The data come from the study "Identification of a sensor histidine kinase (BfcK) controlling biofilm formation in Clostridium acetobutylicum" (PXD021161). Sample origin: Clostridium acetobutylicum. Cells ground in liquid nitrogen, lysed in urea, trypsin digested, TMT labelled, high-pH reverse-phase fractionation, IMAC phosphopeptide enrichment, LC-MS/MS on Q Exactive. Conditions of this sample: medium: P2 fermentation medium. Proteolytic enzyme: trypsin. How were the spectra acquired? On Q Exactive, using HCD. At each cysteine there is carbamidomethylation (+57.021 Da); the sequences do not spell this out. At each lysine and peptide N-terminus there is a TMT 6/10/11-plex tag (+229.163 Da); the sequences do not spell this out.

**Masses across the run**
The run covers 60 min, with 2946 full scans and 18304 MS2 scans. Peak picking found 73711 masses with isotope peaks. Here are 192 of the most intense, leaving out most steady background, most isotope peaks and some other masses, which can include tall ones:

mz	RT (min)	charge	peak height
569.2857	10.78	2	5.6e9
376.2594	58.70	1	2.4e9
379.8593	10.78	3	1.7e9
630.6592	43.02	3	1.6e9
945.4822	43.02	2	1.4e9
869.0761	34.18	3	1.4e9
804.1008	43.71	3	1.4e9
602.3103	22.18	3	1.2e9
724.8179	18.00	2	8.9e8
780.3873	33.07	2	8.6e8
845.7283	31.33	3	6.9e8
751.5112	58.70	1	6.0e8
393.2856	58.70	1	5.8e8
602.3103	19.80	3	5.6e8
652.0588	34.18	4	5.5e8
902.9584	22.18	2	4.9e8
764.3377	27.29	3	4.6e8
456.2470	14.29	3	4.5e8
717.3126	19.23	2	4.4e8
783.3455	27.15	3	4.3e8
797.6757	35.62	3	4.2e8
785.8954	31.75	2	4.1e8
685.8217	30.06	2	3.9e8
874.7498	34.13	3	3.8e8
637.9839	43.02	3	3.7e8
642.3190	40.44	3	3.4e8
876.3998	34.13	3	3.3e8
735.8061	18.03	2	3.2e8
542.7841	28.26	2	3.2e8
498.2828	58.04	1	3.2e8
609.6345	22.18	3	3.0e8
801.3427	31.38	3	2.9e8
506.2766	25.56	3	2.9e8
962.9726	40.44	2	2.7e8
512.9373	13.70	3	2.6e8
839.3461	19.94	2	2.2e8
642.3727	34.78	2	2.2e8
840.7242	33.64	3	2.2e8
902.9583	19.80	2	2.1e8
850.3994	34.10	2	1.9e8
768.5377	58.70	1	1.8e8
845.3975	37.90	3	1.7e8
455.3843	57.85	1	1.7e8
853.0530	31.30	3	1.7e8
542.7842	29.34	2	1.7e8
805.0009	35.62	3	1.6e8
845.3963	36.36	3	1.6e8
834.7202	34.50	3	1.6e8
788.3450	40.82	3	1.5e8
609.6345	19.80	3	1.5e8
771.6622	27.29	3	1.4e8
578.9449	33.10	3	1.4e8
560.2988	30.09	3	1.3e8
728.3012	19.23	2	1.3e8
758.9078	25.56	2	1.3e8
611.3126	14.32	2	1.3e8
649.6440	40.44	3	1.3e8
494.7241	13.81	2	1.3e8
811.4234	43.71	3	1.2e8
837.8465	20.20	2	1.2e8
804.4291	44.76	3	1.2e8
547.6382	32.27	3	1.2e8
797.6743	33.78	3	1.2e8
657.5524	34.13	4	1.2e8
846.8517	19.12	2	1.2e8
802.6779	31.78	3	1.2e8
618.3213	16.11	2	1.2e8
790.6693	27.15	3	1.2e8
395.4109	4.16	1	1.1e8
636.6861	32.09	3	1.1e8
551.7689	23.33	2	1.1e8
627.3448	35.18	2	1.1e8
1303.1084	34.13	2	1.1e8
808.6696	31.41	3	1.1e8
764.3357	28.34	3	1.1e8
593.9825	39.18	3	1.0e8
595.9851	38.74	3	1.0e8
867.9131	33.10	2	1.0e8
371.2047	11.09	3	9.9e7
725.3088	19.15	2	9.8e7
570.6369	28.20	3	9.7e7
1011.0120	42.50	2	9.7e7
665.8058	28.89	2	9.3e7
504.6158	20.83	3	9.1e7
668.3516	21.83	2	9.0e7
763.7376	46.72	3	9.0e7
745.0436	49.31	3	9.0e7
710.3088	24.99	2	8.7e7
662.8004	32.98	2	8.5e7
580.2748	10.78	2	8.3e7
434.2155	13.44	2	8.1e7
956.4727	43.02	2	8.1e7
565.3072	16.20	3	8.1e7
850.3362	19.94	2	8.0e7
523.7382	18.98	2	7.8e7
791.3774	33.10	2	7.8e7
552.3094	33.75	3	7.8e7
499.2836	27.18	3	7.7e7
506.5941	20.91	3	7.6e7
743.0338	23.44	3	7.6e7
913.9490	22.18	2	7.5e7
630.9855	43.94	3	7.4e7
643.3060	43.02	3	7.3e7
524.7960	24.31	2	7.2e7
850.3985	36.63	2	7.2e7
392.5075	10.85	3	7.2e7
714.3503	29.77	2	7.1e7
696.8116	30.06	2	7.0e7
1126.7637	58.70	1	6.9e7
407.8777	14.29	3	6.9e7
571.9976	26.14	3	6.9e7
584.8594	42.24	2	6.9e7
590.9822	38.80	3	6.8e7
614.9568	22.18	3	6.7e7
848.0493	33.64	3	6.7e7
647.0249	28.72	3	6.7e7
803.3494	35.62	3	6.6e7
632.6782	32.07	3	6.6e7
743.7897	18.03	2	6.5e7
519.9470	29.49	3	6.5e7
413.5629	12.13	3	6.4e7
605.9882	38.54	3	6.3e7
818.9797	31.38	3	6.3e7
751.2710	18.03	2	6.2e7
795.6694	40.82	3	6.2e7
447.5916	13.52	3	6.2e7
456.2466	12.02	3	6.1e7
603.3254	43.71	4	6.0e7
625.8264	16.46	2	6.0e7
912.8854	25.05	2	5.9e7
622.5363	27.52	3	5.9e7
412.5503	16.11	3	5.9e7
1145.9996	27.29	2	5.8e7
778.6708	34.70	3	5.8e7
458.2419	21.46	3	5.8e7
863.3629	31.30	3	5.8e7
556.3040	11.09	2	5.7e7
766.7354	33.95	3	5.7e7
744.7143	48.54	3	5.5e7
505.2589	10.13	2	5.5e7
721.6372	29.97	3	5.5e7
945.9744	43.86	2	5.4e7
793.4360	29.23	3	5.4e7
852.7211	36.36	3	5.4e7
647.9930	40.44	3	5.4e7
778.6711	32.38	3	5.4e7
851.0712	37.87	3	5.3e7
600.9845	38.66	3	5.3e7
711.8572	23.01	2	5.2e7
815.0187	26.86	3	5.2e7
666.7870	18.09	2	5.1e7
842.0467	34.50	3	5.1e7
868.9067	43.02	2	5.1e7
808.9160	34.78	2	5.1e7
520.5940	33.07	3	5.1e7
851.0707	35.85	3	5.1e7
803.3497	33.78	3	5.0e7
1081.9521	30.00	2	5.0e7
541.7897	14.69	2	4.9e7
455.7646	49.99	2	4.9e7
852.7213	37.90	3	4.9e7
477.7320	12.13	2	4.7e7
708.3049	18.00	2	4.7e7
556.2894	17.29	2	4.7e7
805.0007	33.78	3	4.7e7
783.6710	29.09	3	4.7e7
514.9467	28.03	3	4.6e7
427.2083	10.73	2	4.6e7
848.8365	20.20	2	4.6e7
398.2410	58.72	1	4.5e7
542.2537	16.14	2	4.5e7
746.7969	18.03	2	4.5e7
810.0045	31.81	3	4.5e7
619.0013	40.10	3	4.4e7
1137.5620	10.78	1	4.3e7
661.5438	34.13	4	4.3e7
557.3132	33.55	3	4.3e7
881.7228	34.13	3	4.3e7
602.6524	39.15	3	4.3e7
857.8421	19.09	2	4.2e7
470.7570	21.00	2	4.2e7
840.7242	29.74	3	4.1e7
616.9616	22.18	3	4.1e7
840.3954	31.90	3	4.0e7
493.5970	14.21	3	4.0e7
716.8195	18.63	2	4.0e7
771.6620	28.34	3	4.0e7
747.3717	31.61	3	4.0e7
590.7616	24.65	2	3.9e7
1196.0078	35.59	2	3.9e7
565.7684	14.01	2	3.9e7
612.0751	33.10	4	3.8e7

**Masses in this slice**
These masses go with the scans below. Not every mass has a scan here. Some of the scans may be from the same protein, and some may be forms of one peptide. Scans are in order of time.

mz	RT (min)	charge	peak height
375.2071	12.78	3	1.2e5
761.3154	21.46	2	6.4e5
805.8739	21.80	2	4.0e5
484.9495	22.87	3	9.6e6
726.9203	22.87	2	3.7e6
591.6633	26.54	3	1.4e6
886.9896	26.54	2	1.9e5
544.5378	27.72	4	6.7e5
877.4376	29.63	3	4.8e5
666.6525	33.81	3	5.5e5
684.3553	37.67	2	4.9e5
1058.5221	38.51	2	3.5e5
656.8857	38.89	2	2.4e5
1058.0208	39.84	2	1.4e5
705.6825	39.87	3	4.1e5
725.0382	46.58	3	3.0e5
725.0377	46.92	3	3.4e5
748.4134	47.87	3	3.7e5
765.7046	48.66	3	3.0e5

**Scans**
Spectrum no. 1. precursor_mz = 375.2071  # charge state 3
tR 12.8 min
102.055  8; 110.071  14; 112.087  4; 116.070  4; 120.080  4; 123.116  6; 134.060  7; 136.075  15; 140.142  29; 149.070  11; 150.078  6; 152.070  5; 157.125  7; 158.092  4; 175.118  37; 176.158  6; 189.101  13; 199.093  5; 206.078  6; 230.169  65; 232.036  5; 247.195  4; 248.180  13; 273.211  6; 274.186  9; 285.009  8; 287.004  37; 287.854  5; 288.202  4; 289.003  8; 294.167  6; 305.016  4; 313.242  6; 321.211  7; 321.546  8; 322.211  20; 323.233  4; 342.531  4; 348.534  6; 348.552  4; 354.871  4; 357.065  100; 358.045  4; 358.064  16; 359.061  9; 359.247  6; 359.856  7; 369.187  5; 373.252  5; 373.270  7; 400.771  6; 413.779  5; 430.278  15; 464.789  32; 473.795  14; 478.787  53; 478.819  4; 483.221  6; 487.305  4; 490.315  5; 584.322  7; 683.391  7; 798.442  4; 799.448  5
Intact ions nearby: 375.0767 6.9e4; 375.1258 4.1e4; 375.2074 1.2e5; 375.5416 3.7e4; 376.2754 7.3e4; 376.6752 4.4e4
Fragment annotation: no assignments
First choice: unidentified

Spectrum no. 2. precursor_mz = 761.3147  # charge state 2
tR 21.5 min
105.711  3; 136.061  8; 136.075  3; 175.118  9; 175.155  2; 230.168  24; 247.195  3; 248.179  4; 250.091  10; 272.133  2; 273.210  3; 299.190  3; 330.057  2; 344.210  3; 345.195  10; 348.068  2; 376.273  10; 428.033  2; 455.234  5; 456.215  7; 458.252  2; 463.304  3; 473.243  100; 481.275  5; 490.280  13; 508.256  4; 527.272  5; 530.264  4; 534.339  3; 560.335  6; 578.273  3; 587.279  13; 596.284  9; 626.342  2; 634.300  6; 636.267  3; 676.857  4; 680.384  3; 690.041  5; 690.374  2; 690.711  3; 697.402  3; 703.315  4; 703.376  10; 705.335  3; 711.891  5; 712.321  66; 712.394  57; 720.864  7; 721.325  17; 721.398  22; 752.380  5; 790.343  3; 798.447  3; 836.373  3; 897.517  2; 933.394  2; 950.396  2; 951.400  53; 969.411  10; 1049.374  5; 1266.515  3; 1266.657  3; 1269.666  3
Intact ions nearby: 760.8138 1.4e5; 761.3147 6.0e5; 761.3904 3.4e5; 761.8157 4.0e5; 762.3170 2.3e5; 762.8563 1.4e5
Fragment annotation: 175.118 (y1); 473.243 (y4); 790.343 (y7); 345.195 (b1); 508.256 (b2); 1049.374 (b7); 272.133 (y2-NH3); 455.234 (y4-H2O); 456.215 (y4-NH3); 634.300 (b4-H3PO4); 705.335 (b5-H3PO4); 836.373 (b6-H3PO4); 951.400 (b7-H3PO4); 712.321 (parent-H3PO4 2+); 136.075 (Y immonium); 230.168 (whole tag)
First choice: DYGS(+79.97)AMDPSNR
Est. probability: 0.99

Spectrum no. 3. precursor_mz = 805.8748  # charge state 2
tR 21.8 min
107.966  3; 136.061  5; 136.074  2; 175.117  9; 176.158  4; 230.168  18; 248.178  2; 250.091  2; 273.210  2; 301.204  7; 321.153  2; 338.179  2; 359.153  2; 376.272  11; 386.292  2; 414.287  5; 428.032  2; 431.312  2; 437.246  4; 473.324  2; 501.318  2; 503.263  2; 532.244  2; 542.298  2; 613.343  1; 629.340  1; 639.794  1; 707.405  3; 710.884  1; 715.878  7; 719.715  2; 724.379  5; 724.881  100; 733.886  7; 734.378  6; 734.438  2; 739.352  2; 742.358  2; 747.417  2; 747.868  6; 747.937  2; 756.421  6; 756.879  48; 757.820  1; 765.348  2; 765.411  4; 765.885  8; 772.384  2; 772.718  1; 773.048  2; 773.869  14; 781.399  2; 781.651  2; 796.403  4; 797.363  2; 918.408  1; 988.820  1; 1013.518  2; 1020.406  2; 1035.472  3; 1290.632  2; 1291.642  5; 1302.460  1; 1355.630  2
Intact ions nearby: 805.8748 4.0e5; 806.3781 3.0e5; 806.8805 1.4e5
Fragment annotation: 175.117 (y1); 338.179 (y2); 437.246 (y3); 301.204 (b1); 414.287 (b2); 501.318 (b3); 321.153 (y2-NH3); 273.210 (a1); 386.292 (a2); 473.324 (a3); 756.879 (parent-H3PO4 2+); 773.869 (parent-CH4SO 2+); 136.074 (Y immonium); 230.168 (whole tag)
First choice: AISM(+15.99)GS(+79.97)TNSVYR
Est. probability: 0.65
Other candidates: AISM(+15.99)GST(+79.97)NSVYR - 0.15; AISM(+15.99)GSTNS(+79.97)VYR - 0.15

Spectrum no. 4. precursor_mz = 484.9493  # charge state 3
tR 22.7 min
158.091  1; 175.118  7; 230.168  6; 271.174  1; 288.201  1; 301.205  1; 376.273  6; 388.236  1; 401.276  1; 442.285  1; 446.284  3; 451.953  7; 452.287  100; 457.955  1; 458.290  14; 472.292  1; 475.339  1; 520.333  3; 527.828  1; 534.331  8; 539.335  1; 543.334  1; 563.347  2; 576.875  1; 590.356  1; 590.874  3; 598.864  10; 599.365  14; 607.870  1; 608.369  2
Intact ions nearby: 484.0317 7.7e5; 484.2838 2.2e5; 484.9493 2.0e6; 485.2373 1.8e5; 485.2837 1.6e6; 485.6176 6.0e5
Fragment annotation: 175.118 (y1); 288.201 (y2); 401.276 (y5 2+); 301.205 (b1); 388.236 (b2); 158.091 (y1-NH3); 271.174 (y2-NH3); 527.828 (y8-H3PO4 2+); 534.331 (b7-H3PO4 2+); 590.874 (b8-H3PO4 2+); 452.287 (parent-H3PO4 3+); 230.168 (whole tag)
First choice: ASPS(+79.97)KGVIR
Est. probability: 0.75
Other candidates: AS(+79.97)PSKGVIR - 0.20

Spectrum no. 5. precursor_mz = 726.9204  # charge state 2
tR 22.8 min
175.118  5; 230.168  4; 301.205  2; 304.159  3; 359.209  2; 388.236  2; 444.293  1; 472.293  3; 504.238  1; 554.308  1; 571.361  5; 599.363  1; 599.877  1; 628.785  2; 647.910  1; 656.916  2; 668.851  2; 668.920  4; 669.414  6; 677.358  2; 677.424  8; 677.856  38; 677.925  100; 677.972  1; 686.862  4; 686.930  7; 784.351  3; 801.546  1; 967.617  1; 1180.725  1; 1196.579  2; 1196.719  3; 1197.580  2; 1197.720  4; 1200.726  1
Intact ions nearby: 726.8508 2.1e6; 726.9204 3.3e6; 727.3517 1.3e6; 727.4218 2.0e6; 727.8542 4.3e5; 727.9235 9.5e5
Fragment annotation: 175.118 (y1); 444.293 (y4); 801.546 (y5); 301.205 (b1); 388.236 (b2); 967.617 (y7-H3PO4); 554.308 (b4-H3PO4); 1180.725 (b8-H3PO4); 677.925 (parent-H3PO4 2+); 230.168 (whole tag)
First choice: ASPS(+79.97)KGVIR
Est. probability: 0.95

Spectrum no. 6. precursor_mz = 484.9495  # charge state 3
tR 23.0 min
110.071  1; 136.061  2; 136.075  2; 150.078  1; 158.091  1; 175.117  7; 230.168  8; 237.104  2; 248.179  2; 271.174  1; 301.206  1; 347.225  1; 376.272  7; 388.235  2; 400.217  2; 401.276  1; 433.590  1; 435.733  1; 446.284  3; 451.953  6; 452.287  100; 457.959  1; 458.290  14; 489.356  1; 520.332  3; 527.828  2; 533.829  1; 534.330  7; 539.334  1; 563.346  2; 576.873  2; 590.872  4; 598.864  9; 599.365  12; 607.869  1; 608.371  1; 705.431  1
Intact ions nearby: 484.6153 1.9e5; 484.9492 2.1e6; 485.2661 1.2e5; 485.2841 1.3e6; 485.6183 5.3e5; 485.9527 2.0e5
The same neutral mass as scan 5, at another charge and at about the same time. Recurring here: that scan's b1, b2 and y1.
Fragment annotation: 175.117 (y1); 401.276 (y5 2+); 301.206 (b1); 388.235 (b2); 158.091 (y1-NH3); 271.174 (y2-NH3); 527.828 (y8-H3PO4 2+); 534.330 (b7-H3PO4 2+); 590.872 (b8-H3PO4 2+); 452.287 (parent-H3PO4 3+); 230.168 (whole tag)
First choice: ASPS(+79.97)KGVIR
Est. probability: 0.80
Other candidates: AS(+79.97)PSKGVIR - 0.20

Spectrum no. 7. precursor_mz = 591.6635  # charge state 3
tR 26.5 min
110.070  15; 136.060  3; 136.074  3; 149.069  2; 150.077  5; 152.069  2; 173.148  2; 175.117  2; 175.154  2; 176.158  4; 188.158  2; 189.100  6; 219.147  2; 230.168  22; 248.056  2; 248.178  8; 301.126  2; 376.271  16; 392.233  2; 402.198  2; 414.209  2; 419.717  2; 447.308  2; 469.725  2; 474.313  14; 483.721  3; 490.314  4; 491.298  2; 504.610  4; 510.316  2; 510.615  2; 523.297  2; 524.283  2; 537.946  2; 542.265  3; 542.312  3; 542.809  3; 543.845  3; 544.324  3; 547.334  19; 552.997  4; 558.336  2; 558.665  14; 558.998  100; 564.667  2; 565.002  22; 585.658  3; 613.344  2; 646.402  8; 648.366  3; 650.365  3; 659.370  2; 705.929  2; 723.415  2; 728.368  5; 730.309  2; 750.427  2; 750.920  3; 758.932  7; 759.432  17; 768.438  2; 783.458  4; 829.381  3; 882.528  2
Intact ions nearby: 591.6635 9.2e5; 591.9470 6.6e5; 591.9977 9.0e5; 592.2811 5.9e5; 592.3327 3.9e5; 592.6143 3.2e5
Fragment annotation: 376.271 (y1); 491.298 (y2); 474.313 (y4 2+); 544.324 (b3); 613.344 (b4-H3PO4); 728.368 (b5-H3PO4); 650.365 (b8-H3PO4 2+); 558.998 (parent-H3PO4 3+); 585.658 (parent-H2O 3+)
First choice: NTVS(+79.97)DVKDK
Est. probability: 0.85
Other candidates: NT(+79.97)VSDVKDK - 0.10

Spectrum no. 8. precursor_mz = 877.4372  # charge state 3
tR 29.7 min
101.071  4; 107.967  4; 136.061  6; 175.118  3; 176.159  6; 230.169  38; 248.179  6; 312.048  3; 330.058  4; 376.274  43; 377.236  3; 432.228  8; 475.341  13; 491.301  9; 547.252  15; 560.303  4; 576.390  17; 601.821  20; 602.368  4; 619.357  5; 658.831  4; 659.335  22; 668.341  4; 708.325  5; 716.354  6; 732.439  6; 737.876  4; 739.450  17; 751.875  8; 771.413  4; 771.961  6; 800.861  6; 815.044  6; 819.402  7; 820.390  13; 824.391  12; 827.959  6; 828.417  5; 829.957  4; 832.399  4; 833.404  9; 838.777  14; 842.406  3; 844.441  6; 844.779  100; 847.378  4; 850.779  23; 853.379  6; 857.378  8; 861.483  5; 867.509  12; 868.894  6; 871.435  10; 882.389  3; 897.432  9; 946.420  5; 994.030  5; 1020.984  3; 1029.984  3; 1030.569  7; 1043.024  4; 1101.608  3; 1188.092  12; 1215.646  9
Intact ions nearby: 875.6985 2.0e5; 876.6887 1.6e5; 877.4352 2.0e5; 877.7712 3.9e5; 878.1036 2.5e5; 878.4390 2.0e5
Fragment annotation: 376.274 (y1); 475.341 (y2); 576.390 (y3); 739.450 (y4); 867.509 (y5); 1030.569 (y6); 1101.608 (y7); 1215.646 (y8); 432.228 (b2); 547.252 (b3); 560.303 (b6 2+); 708.325 (b8 2+); 800.861 (b10 2+); 882.389 (b11 2+); 946.420 (b12 2+); 601.821 (b7-H3PO4 2+); 659.335 (b8-H3PO4 2+); 716.354 (b9-H3PO4 2+); 751.875 (b10-H3PO4 2+); 833.404 (b11-H3PO4 2+); 897.432 (b12-H3PO4 2+); 844.779 (parent-H3PO4 3+); 871.435 (parent-H2O 3+); 101.071 (Q immonium); 230.169 (whole tag)
First choice: SDDKTNT(+79.97)DNAYQYTVK
Est. probability: 0.98

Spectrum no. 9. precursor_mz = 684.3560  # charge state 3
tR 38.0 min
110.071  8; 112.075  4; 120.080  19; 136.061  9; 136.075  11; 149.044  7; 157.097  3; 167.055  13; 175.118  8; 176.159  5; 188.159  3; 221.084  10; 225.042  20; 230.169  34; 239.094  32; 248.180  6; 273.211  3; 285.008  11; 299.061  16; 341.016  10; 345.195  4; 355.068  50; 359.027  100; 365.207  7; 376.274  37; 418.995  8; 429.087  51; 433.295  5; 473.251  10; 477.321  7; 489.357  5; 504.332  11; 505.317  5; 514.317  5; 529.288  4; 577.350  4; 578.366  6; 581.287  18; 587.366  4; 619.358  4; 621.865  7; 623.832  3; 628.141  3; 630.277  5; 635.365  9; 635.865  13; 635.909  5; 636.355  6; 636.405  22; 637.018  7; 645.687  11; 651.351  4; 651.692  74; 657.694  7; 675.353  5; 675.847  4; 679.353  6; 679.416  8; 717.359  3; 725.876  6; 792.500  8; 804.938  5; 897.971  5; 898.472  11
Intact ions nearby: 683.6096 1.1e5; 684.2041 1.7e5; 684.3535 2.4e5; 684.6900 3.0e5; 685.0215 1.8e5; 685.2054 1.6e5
Fragment annotation: 376.274 (y1); 477.321 (y2); 578.366 (y3); 679.416 (y4); 792.500 (y5); 345.195 (b1); 365.207 (b4 2+); 630.277 (b8 2+); 804.938 (y12-H3PO4 2+); 473.251 (b6-H3PO4 2+); 581.287 (b8-H3PO4 2+); 651.692 (parent-H3PO4 3+); 120.080 (F immonium); 230.169 (whole tag)
First choice: DLRDFS(+79.97)TDITTTK
Est. probability: 0.95
Other candidates: DLRDFST(+79.97)DITTTK - 0.05

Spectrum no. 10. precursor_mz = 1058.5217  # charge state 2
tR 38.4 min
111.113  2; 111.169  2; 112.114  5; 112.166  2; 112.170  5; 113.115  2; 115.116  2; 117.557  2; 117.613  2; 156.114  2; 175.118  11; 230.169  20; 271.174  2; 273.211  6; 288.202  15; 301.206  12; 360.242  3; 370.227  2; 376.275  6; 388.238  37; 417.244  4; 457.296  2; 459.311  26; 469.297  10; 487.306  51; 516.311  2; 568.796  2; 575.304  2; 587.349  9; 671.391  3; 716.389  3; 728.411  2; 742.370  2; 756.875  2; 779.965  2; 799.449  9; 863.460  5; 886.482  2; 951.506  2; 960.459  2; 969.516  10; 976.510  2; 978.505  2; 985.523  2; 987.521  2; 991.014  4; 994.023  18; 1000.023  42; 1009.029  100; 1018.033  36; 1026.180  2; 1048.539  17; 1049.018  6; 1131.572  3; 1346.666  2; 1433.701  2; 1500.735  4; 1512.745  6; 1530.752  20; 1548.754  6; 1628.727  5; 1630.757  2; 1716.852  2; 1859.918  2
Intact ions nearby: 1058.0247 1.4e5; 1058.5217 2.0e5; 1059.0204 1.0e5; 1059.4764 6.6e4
Fragment annotation: 175.118 (y1); 288.202 (y2); 417.244 (y3); 516.311 (y4); 587.349 (y5); 716.389 (y6); 863.460 (y7); 1048.539 (y9); 1628.727 (y15); 301.206 (b1); 388.238 (b2); 487.306 (b3); 671.391 (b5); 728.411 (b6); 799.449 (b7); 886.482 (b8); 271.174 (y2-NH3); 1131.572 (y10-H3PO4); 1346.666 (y13-H3PO4); 1433.701 (y14-H3PO4); 1530.752 (y15-H3PO4); 1716.852 (y17-H3PO4); 370.227 (b2-H2O); 469.297 (b3-H2O); 969.516 (b9-H3PO4); 273.211 (a1); 360.242 (a2); 459.311 (a3); 1009.029 (parent-H3PO4 2+); 1049.018 (parent-H2O 2+); 230.169 (whole tag)
First choice: ASVPSGAST(+79.97)GQFEAVELR as its M+1 isotope
Est. probability: 0.98

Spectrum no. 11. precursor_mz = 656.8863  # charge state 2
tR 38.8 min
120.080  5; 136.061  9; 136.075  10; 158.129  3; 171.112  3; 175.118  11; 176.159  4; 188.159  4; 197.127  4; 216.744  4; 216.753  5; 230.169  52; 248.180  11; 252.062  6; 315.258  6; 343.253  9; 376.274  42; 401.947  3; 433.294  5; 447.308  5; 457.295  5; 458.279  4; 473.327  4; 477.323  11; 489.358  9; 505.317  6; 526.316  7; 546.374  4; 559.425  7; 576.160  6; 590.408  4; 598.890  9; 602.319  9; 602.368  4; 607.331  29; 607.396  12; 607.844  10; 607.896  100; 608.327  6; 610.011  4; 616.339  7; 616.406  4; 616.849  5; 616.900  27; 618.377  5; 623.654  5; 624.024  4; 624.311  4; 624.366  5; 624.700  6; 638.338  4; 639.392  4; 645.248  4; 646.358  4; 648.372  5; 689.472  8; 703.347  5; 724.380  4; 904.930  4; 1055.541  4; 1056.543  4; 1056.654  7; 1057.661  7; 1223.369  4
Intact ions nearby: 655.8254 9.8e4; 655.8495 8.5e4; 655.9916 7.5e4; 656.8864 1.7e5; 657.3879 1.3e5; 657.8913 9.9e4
Fragment annotation: 376.274 (y1); 477.323 (y2); 590.408 (y3); 689.472 (y4); 343.253 (b1); 457.295 (b2); 526.316 (b3-H3PO4); 315.258 (a1); 607.896 (parent-H3PO4 2+); 648.372 (parent-NH3 2+); 230.169 (whole tag)
First choice: INS(+79.97)VLTK
Est. probability: 0.85

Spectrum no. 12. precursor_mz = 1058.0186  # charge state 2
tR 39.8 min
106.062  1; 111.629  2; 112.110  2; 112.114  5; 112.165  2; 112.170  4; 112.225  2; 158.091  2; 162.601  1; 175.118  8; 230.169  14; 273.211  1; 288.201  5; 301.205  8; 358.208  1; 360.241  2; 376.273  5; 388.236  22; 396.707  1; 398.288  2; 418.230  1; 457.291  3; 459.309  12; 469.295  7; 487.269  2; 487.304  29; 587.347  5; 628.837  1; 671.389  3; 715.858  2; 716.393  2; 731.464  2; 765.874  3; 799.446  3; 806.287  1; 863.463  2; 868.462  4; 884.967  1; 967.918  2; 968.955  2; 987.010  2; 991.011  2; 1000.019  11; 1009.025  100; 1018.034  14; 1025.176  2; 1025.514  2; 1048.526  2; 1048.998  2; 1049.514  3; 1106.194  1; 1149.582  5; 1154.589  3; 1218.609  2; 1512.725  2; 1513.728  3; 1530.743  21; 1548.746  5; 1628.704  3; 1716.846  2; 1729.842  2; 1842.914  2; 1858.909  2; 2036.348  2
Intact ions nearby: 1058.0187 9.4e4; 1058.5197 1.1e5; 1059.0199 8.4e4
Fragment annotation: 175.118 (y1); 288.201 (y2); 587.347 (y5); 716.393 (y6); 863.463 (y7); 1048.526 (y9); 1149.582 (y10); 301.205 (b1); 388.236 (b2); 487.304 (b3); 671.389 (b5); 799.446 (b7); 158.091 (y1-NH3); 1218.609 (y11-H3PO4); 1530.743 (y15-H3PO4); 765.874 (y15-H3PO4 2+); 1716.846 (y17-H3PO4); 469.295 (b3-H2O); 868.462 (b8-H3PO4); 1154.589 (b11-H3PO4); 1729.842 (b16-H3PO4); 273.211 (a1); 360.241 (a2); 459.309 (a3); 1009.025 (parent-H3PO4 2+); 1048.998 (parent-H2O 2+); 230.169 (whole tag)
First choice: ASVPSGAS(+79.97)TGQFEAVELR
Est. probability: 0.99

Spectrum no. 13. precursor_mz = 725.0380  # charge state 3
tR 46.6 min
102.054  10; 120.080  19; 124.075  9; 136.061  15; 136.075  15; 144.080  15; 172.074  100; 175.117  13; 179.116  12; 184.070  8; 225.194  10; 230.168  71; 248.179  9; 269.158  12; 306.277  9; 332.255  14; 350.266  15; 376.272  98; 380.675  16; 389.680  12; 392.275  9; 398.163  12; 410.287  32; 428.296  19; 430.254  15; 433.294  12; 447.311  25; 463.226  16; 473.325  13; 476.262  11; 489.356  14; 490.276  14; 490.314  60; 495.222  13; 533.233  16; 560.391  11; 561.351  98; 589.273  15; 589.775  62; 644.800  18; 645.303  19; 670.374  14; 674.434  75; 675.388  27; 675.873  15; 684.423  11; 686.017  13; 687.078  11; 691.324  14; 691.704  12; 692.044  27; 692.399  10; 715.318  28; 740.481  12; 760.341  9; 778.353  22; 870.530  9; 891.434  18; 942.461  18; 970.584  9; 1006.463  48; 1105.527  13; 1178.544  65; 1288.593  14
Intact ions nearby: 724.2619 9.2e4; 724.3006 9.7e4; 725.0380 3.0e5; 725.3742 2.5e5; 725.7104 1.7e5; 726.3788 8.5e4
Fragment annotation: 376.272 (y1); 490.314 (y2); 561.351 (y3); 674.434 (y4); 691.324 (b4); 778.353 (b5); 891.434 (b6); 1006.463 (b7); 1105.527 (b8); 970.584 (y7-H3PO4); 760.341 (b5-H2O); 942.461 (b7-CH4SO); 1288.593 (b10-H3PO4); 102.054 (E immonium); 230.168 (whole tag)
First choice: M(+15.99)EANSIDVNS(+79.97)ILANK
Est. probability: 0.99

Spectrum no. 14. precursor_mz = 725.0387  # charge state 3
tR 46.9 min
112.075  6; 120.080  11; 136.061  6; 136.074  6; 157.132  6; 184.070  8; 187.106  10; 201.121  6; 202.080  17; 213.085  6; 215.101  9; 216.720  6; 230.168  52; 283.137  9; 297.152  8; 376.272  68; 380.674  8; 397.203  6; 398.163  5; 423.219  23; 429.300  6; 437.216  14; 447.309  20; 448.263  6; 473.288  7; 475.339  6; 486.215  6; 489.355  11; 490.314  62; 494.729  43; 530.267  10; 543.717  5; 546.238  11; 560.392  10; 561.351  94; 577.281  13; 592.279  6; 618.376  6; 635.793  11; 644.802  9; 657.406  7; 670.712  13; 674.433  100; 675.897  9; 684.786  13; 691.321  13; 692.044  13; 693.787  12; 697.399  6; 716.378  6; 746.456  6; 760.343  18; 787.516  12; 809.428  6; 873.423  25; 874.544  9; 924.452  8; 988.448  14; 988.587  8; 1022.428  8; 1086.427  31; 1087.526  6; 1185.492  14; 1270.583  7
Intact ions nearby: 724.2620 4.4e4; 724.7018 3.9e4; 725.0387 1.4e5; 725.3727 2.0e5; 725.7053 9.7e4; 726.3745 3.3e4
The same precursor as scan 13 and at about the same time. A modification may sit on another residue here, which would move the fragments between the two sites. The peaks in common include scan 13's b4, y1, y2, y3 and y4.
Fragment annotation: 376.272 (y1); 490.314 (y2); 561.351 (y3); 674.433 (y4); 787.516 (y5); 874.544 (y6); 988.587 (y7); 577.281 (b3); 691.321 (b4); 1086.427 (b7); 1185.492 (b8); 473.288 (y2-NH3); 657.406 (y4-NH3); 760.343 (b5-H3PO4); 873.423 (b6-H3PO4); 988.448 (b7-H3PO4); 1022.428 (b7-CH4SO); 1087.526 (b8-H3PO4); 184.070 (internal NS-H2O); 187.106 (internal DV-CO); 201.121 (internal SI); 202.080 (internal NS); 215.101 (internal DV); 230.168 (whole tag)
First choice: M(+15.99)EANS(+79.97)IDVNSILANK
Est. probability: 0.99

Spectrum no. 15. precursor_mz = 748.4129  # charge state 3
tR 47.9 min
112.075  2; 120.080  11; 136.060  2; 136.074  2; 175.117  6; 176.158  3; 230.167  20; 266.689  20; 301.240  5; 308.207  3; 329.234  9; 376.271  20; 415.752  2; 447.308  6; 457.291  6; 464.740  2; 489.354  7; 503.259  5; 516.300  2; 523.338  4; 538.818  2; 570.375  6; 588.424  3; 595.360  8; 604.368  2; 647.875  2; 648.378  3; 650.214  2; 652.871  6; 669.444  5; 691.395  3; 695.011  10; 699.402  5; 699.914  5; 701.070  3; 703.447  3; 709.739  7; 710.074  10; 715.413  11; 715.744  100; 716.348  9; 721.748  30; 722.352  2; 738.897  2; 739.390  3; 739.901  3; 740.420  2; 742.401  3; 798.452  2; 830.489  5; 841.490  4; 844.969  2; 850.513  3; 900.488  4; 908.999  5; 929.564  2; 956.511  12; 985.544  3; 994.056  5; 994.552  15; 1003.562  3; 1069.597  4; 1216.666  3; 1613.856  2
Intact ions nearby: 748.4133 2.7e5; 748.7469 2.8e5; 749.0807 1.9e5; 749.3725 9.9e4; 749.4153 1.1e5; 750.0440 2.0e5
Fragment annotation: 175.117 (y1); 266.689 (y2 2+); 464.740 (y5 2+); 329.234 (b1); 457.291 (b2); 570.375 (b3); 669.444 (b4); 841.490 (b6); 956.511 (b7); 1069.597 (b8); 1216.666 (b9); 308.207 (y3-H3PO4 2+); 830.489 (y5-H3PO4); 415.752 (y5-H3PO4 2+); 929.564 (y6-H3PO4); 538.818 (y7-H3PO4 2+); 595.360 (y8-H3PO4 2+); 652.871 (y9-H3PO4 2+); 738.897 (y11-H3PO4 2+); 844.969 (y13-H3PO4 2+); 908.999 (y14-H3PO4 2+); 1613.856 (b13-H3PO4); 301.240 (a1); 715.744 (parent-H3PO4 3+); 742.401 (parent-H2O 3+); 120.080 (F immonium); 230.167 (whole tag)
First choice: VQLVGDDLFVTNT(+79.97)KR
Est. probability: 0.85
Other candidates: VQLVGDDLFVT(+79.97)NTKR - 0.15

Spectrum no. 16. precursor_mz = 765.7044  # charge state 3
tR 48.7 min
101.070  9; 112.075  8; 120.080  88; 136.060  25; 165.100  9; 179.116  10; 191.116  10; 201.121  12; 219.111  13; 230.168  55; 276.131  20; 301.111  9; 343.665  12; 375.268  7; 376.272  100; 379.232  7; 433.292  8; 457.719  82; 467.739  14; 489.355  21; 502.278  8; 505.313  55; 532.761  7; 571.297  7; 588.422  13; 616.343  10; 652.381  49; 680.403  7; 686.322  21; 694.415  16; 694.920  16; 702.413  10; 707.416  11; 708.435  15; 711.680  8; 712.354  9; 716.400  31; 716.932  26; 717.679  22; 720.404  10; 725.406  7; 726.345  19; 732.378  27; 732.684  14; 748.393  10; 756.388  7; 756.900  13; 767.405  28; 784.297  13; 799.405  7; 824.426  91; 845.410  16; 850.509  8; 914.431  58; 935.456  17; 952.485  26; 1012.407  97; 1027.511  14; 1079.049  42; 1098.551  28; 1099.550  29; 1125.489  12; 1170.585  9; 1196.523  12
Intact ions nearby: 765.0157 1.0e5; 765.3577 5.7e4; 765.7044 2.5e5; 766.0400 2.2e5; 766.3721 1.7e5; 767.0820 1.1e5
Fragment annotation: 376.272 (y1); 505.313 (y2); 652.381 (y3); 767.405 (y4); 824.426 (y5); 952.485 (y6); 1099.550 (y7); 1170.585 (y8); 756.388 (y11 2+); 502.278 (b3); 784.297 (b5); 1012.407 (b7); 1125.489 (b8); 1196.523 (b9); 935.456 (y6-NH3); 467.739 (y6-H2O 2+); 571.297 (b4-H3PO4); 686.322 (b5-H3PO4); 799.405 (b6-H3PO4); 914.431 (b7-H3PO4); 1027.511 (b8-H3PO4); 1098.551 (b9-H3PO4); 191.116 (internal AF-CO); 219.111 (internal AF); 276.131 (internal FQ); 301.111 (internal QGD); 101.070 (Q immonium); 120.080 (F immonium); 230.168 (whole tag)
First choice: NSAS(+79.97)DLDIAFQGDFEK
Est. probability: 0.95

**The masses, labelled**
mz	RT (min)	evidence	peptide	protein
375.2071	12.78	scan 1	no label	-
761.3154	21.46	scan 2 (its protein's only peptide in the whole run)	DYGS(+79.97)AMDPSNR	Glycosyl transferase (Q97TQ3) (rests on one peptide)
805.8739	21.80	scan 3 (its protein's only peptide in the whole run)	AISM(+15.99)GS(+79.97)TNSVYR (site uncertain)	solR (rests on one peptide)
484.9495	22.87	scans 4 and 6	ASPS(+79.97)KGVIR (site uncertain)	trpC
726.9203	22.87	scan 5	ASPS(+79.97)KGVIR	trpC
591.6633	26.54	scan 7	NTVS(+79.97)DVKDK (site uncertain)	N-terminal of elongation factor Ts (Q97JI3)
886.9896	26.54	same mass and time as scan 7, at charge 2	NTVS(+79.97)DVKDK (site uncertain)	N-terminal of elongation factor Ts (Q97JI3)
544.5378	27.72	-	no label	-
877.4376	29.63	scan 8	SDDKTNT(+79.97)DNAYQYTVK	N-terminal of elongation factor Ts (Q97JI3)
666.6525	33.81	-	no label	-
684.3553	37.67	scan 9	DLRDFS(+79.97)TDITTTK (site uncertain)	trpC
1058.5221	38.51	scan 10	ASVPSGAST(+79.97)GQFEAVELR as its M+1 isotope	eno
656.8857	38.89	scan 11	INS(+79.97)VLTK	Sensory protein, containing EAL-domain (Q97M76)
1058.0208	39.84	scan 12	ASVPSGAS(+79.97)TGQFEAVELR	eno
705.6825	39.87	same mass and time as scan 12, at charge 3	ASVPSGAS(+79.97)TGQFEAVELR	eno
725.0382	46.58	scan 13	M(+15.99)EANSIDVNS(+79.97)ILANK	Sensory protein, containing EAL-domain (Q97M76)
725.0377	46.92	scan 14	M(+15.99)EANS(+79.97)IDVNSILANK	Sensory protein, containing EAL-domain (Q97M76)
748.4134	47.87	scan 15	VQLVGDDLFVTNT(+79.97)KR (site uncertain)	eno
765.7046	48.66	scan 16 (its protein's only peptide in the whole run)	NSAS(+79.97)DLDIAFQGDFEK	PolyA polymerase (Q97M87) (rests on one peptide)

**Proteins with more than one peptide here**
- Scans 4, 5, 6 and 9: 2 peptides of Indole-3-glycerol phosphate synthase (trpC, Q97EF3). These scans cover residues 58-66 and 188-200 of its 262 residues.
- Scans 7 and 8: 2 peptides of N-terminal of elongation factor Ts (CA_C1297, Q97JI3). These scans cover residues 139-147 and 160-175 of its 197 residues.
- Scans 10, 12 and 15: 2 peptides of Enolase (eno, Q97L52). These scans cover residues 38-55 and 310-324 of its 431 residues.
- Scans 11, 13 and 14: 2 peptides of Sensory protein, containing EAL-domain (CA_C0322, Q97M76). These scans cover residues 1-15 and 178-184 of its 412 residues.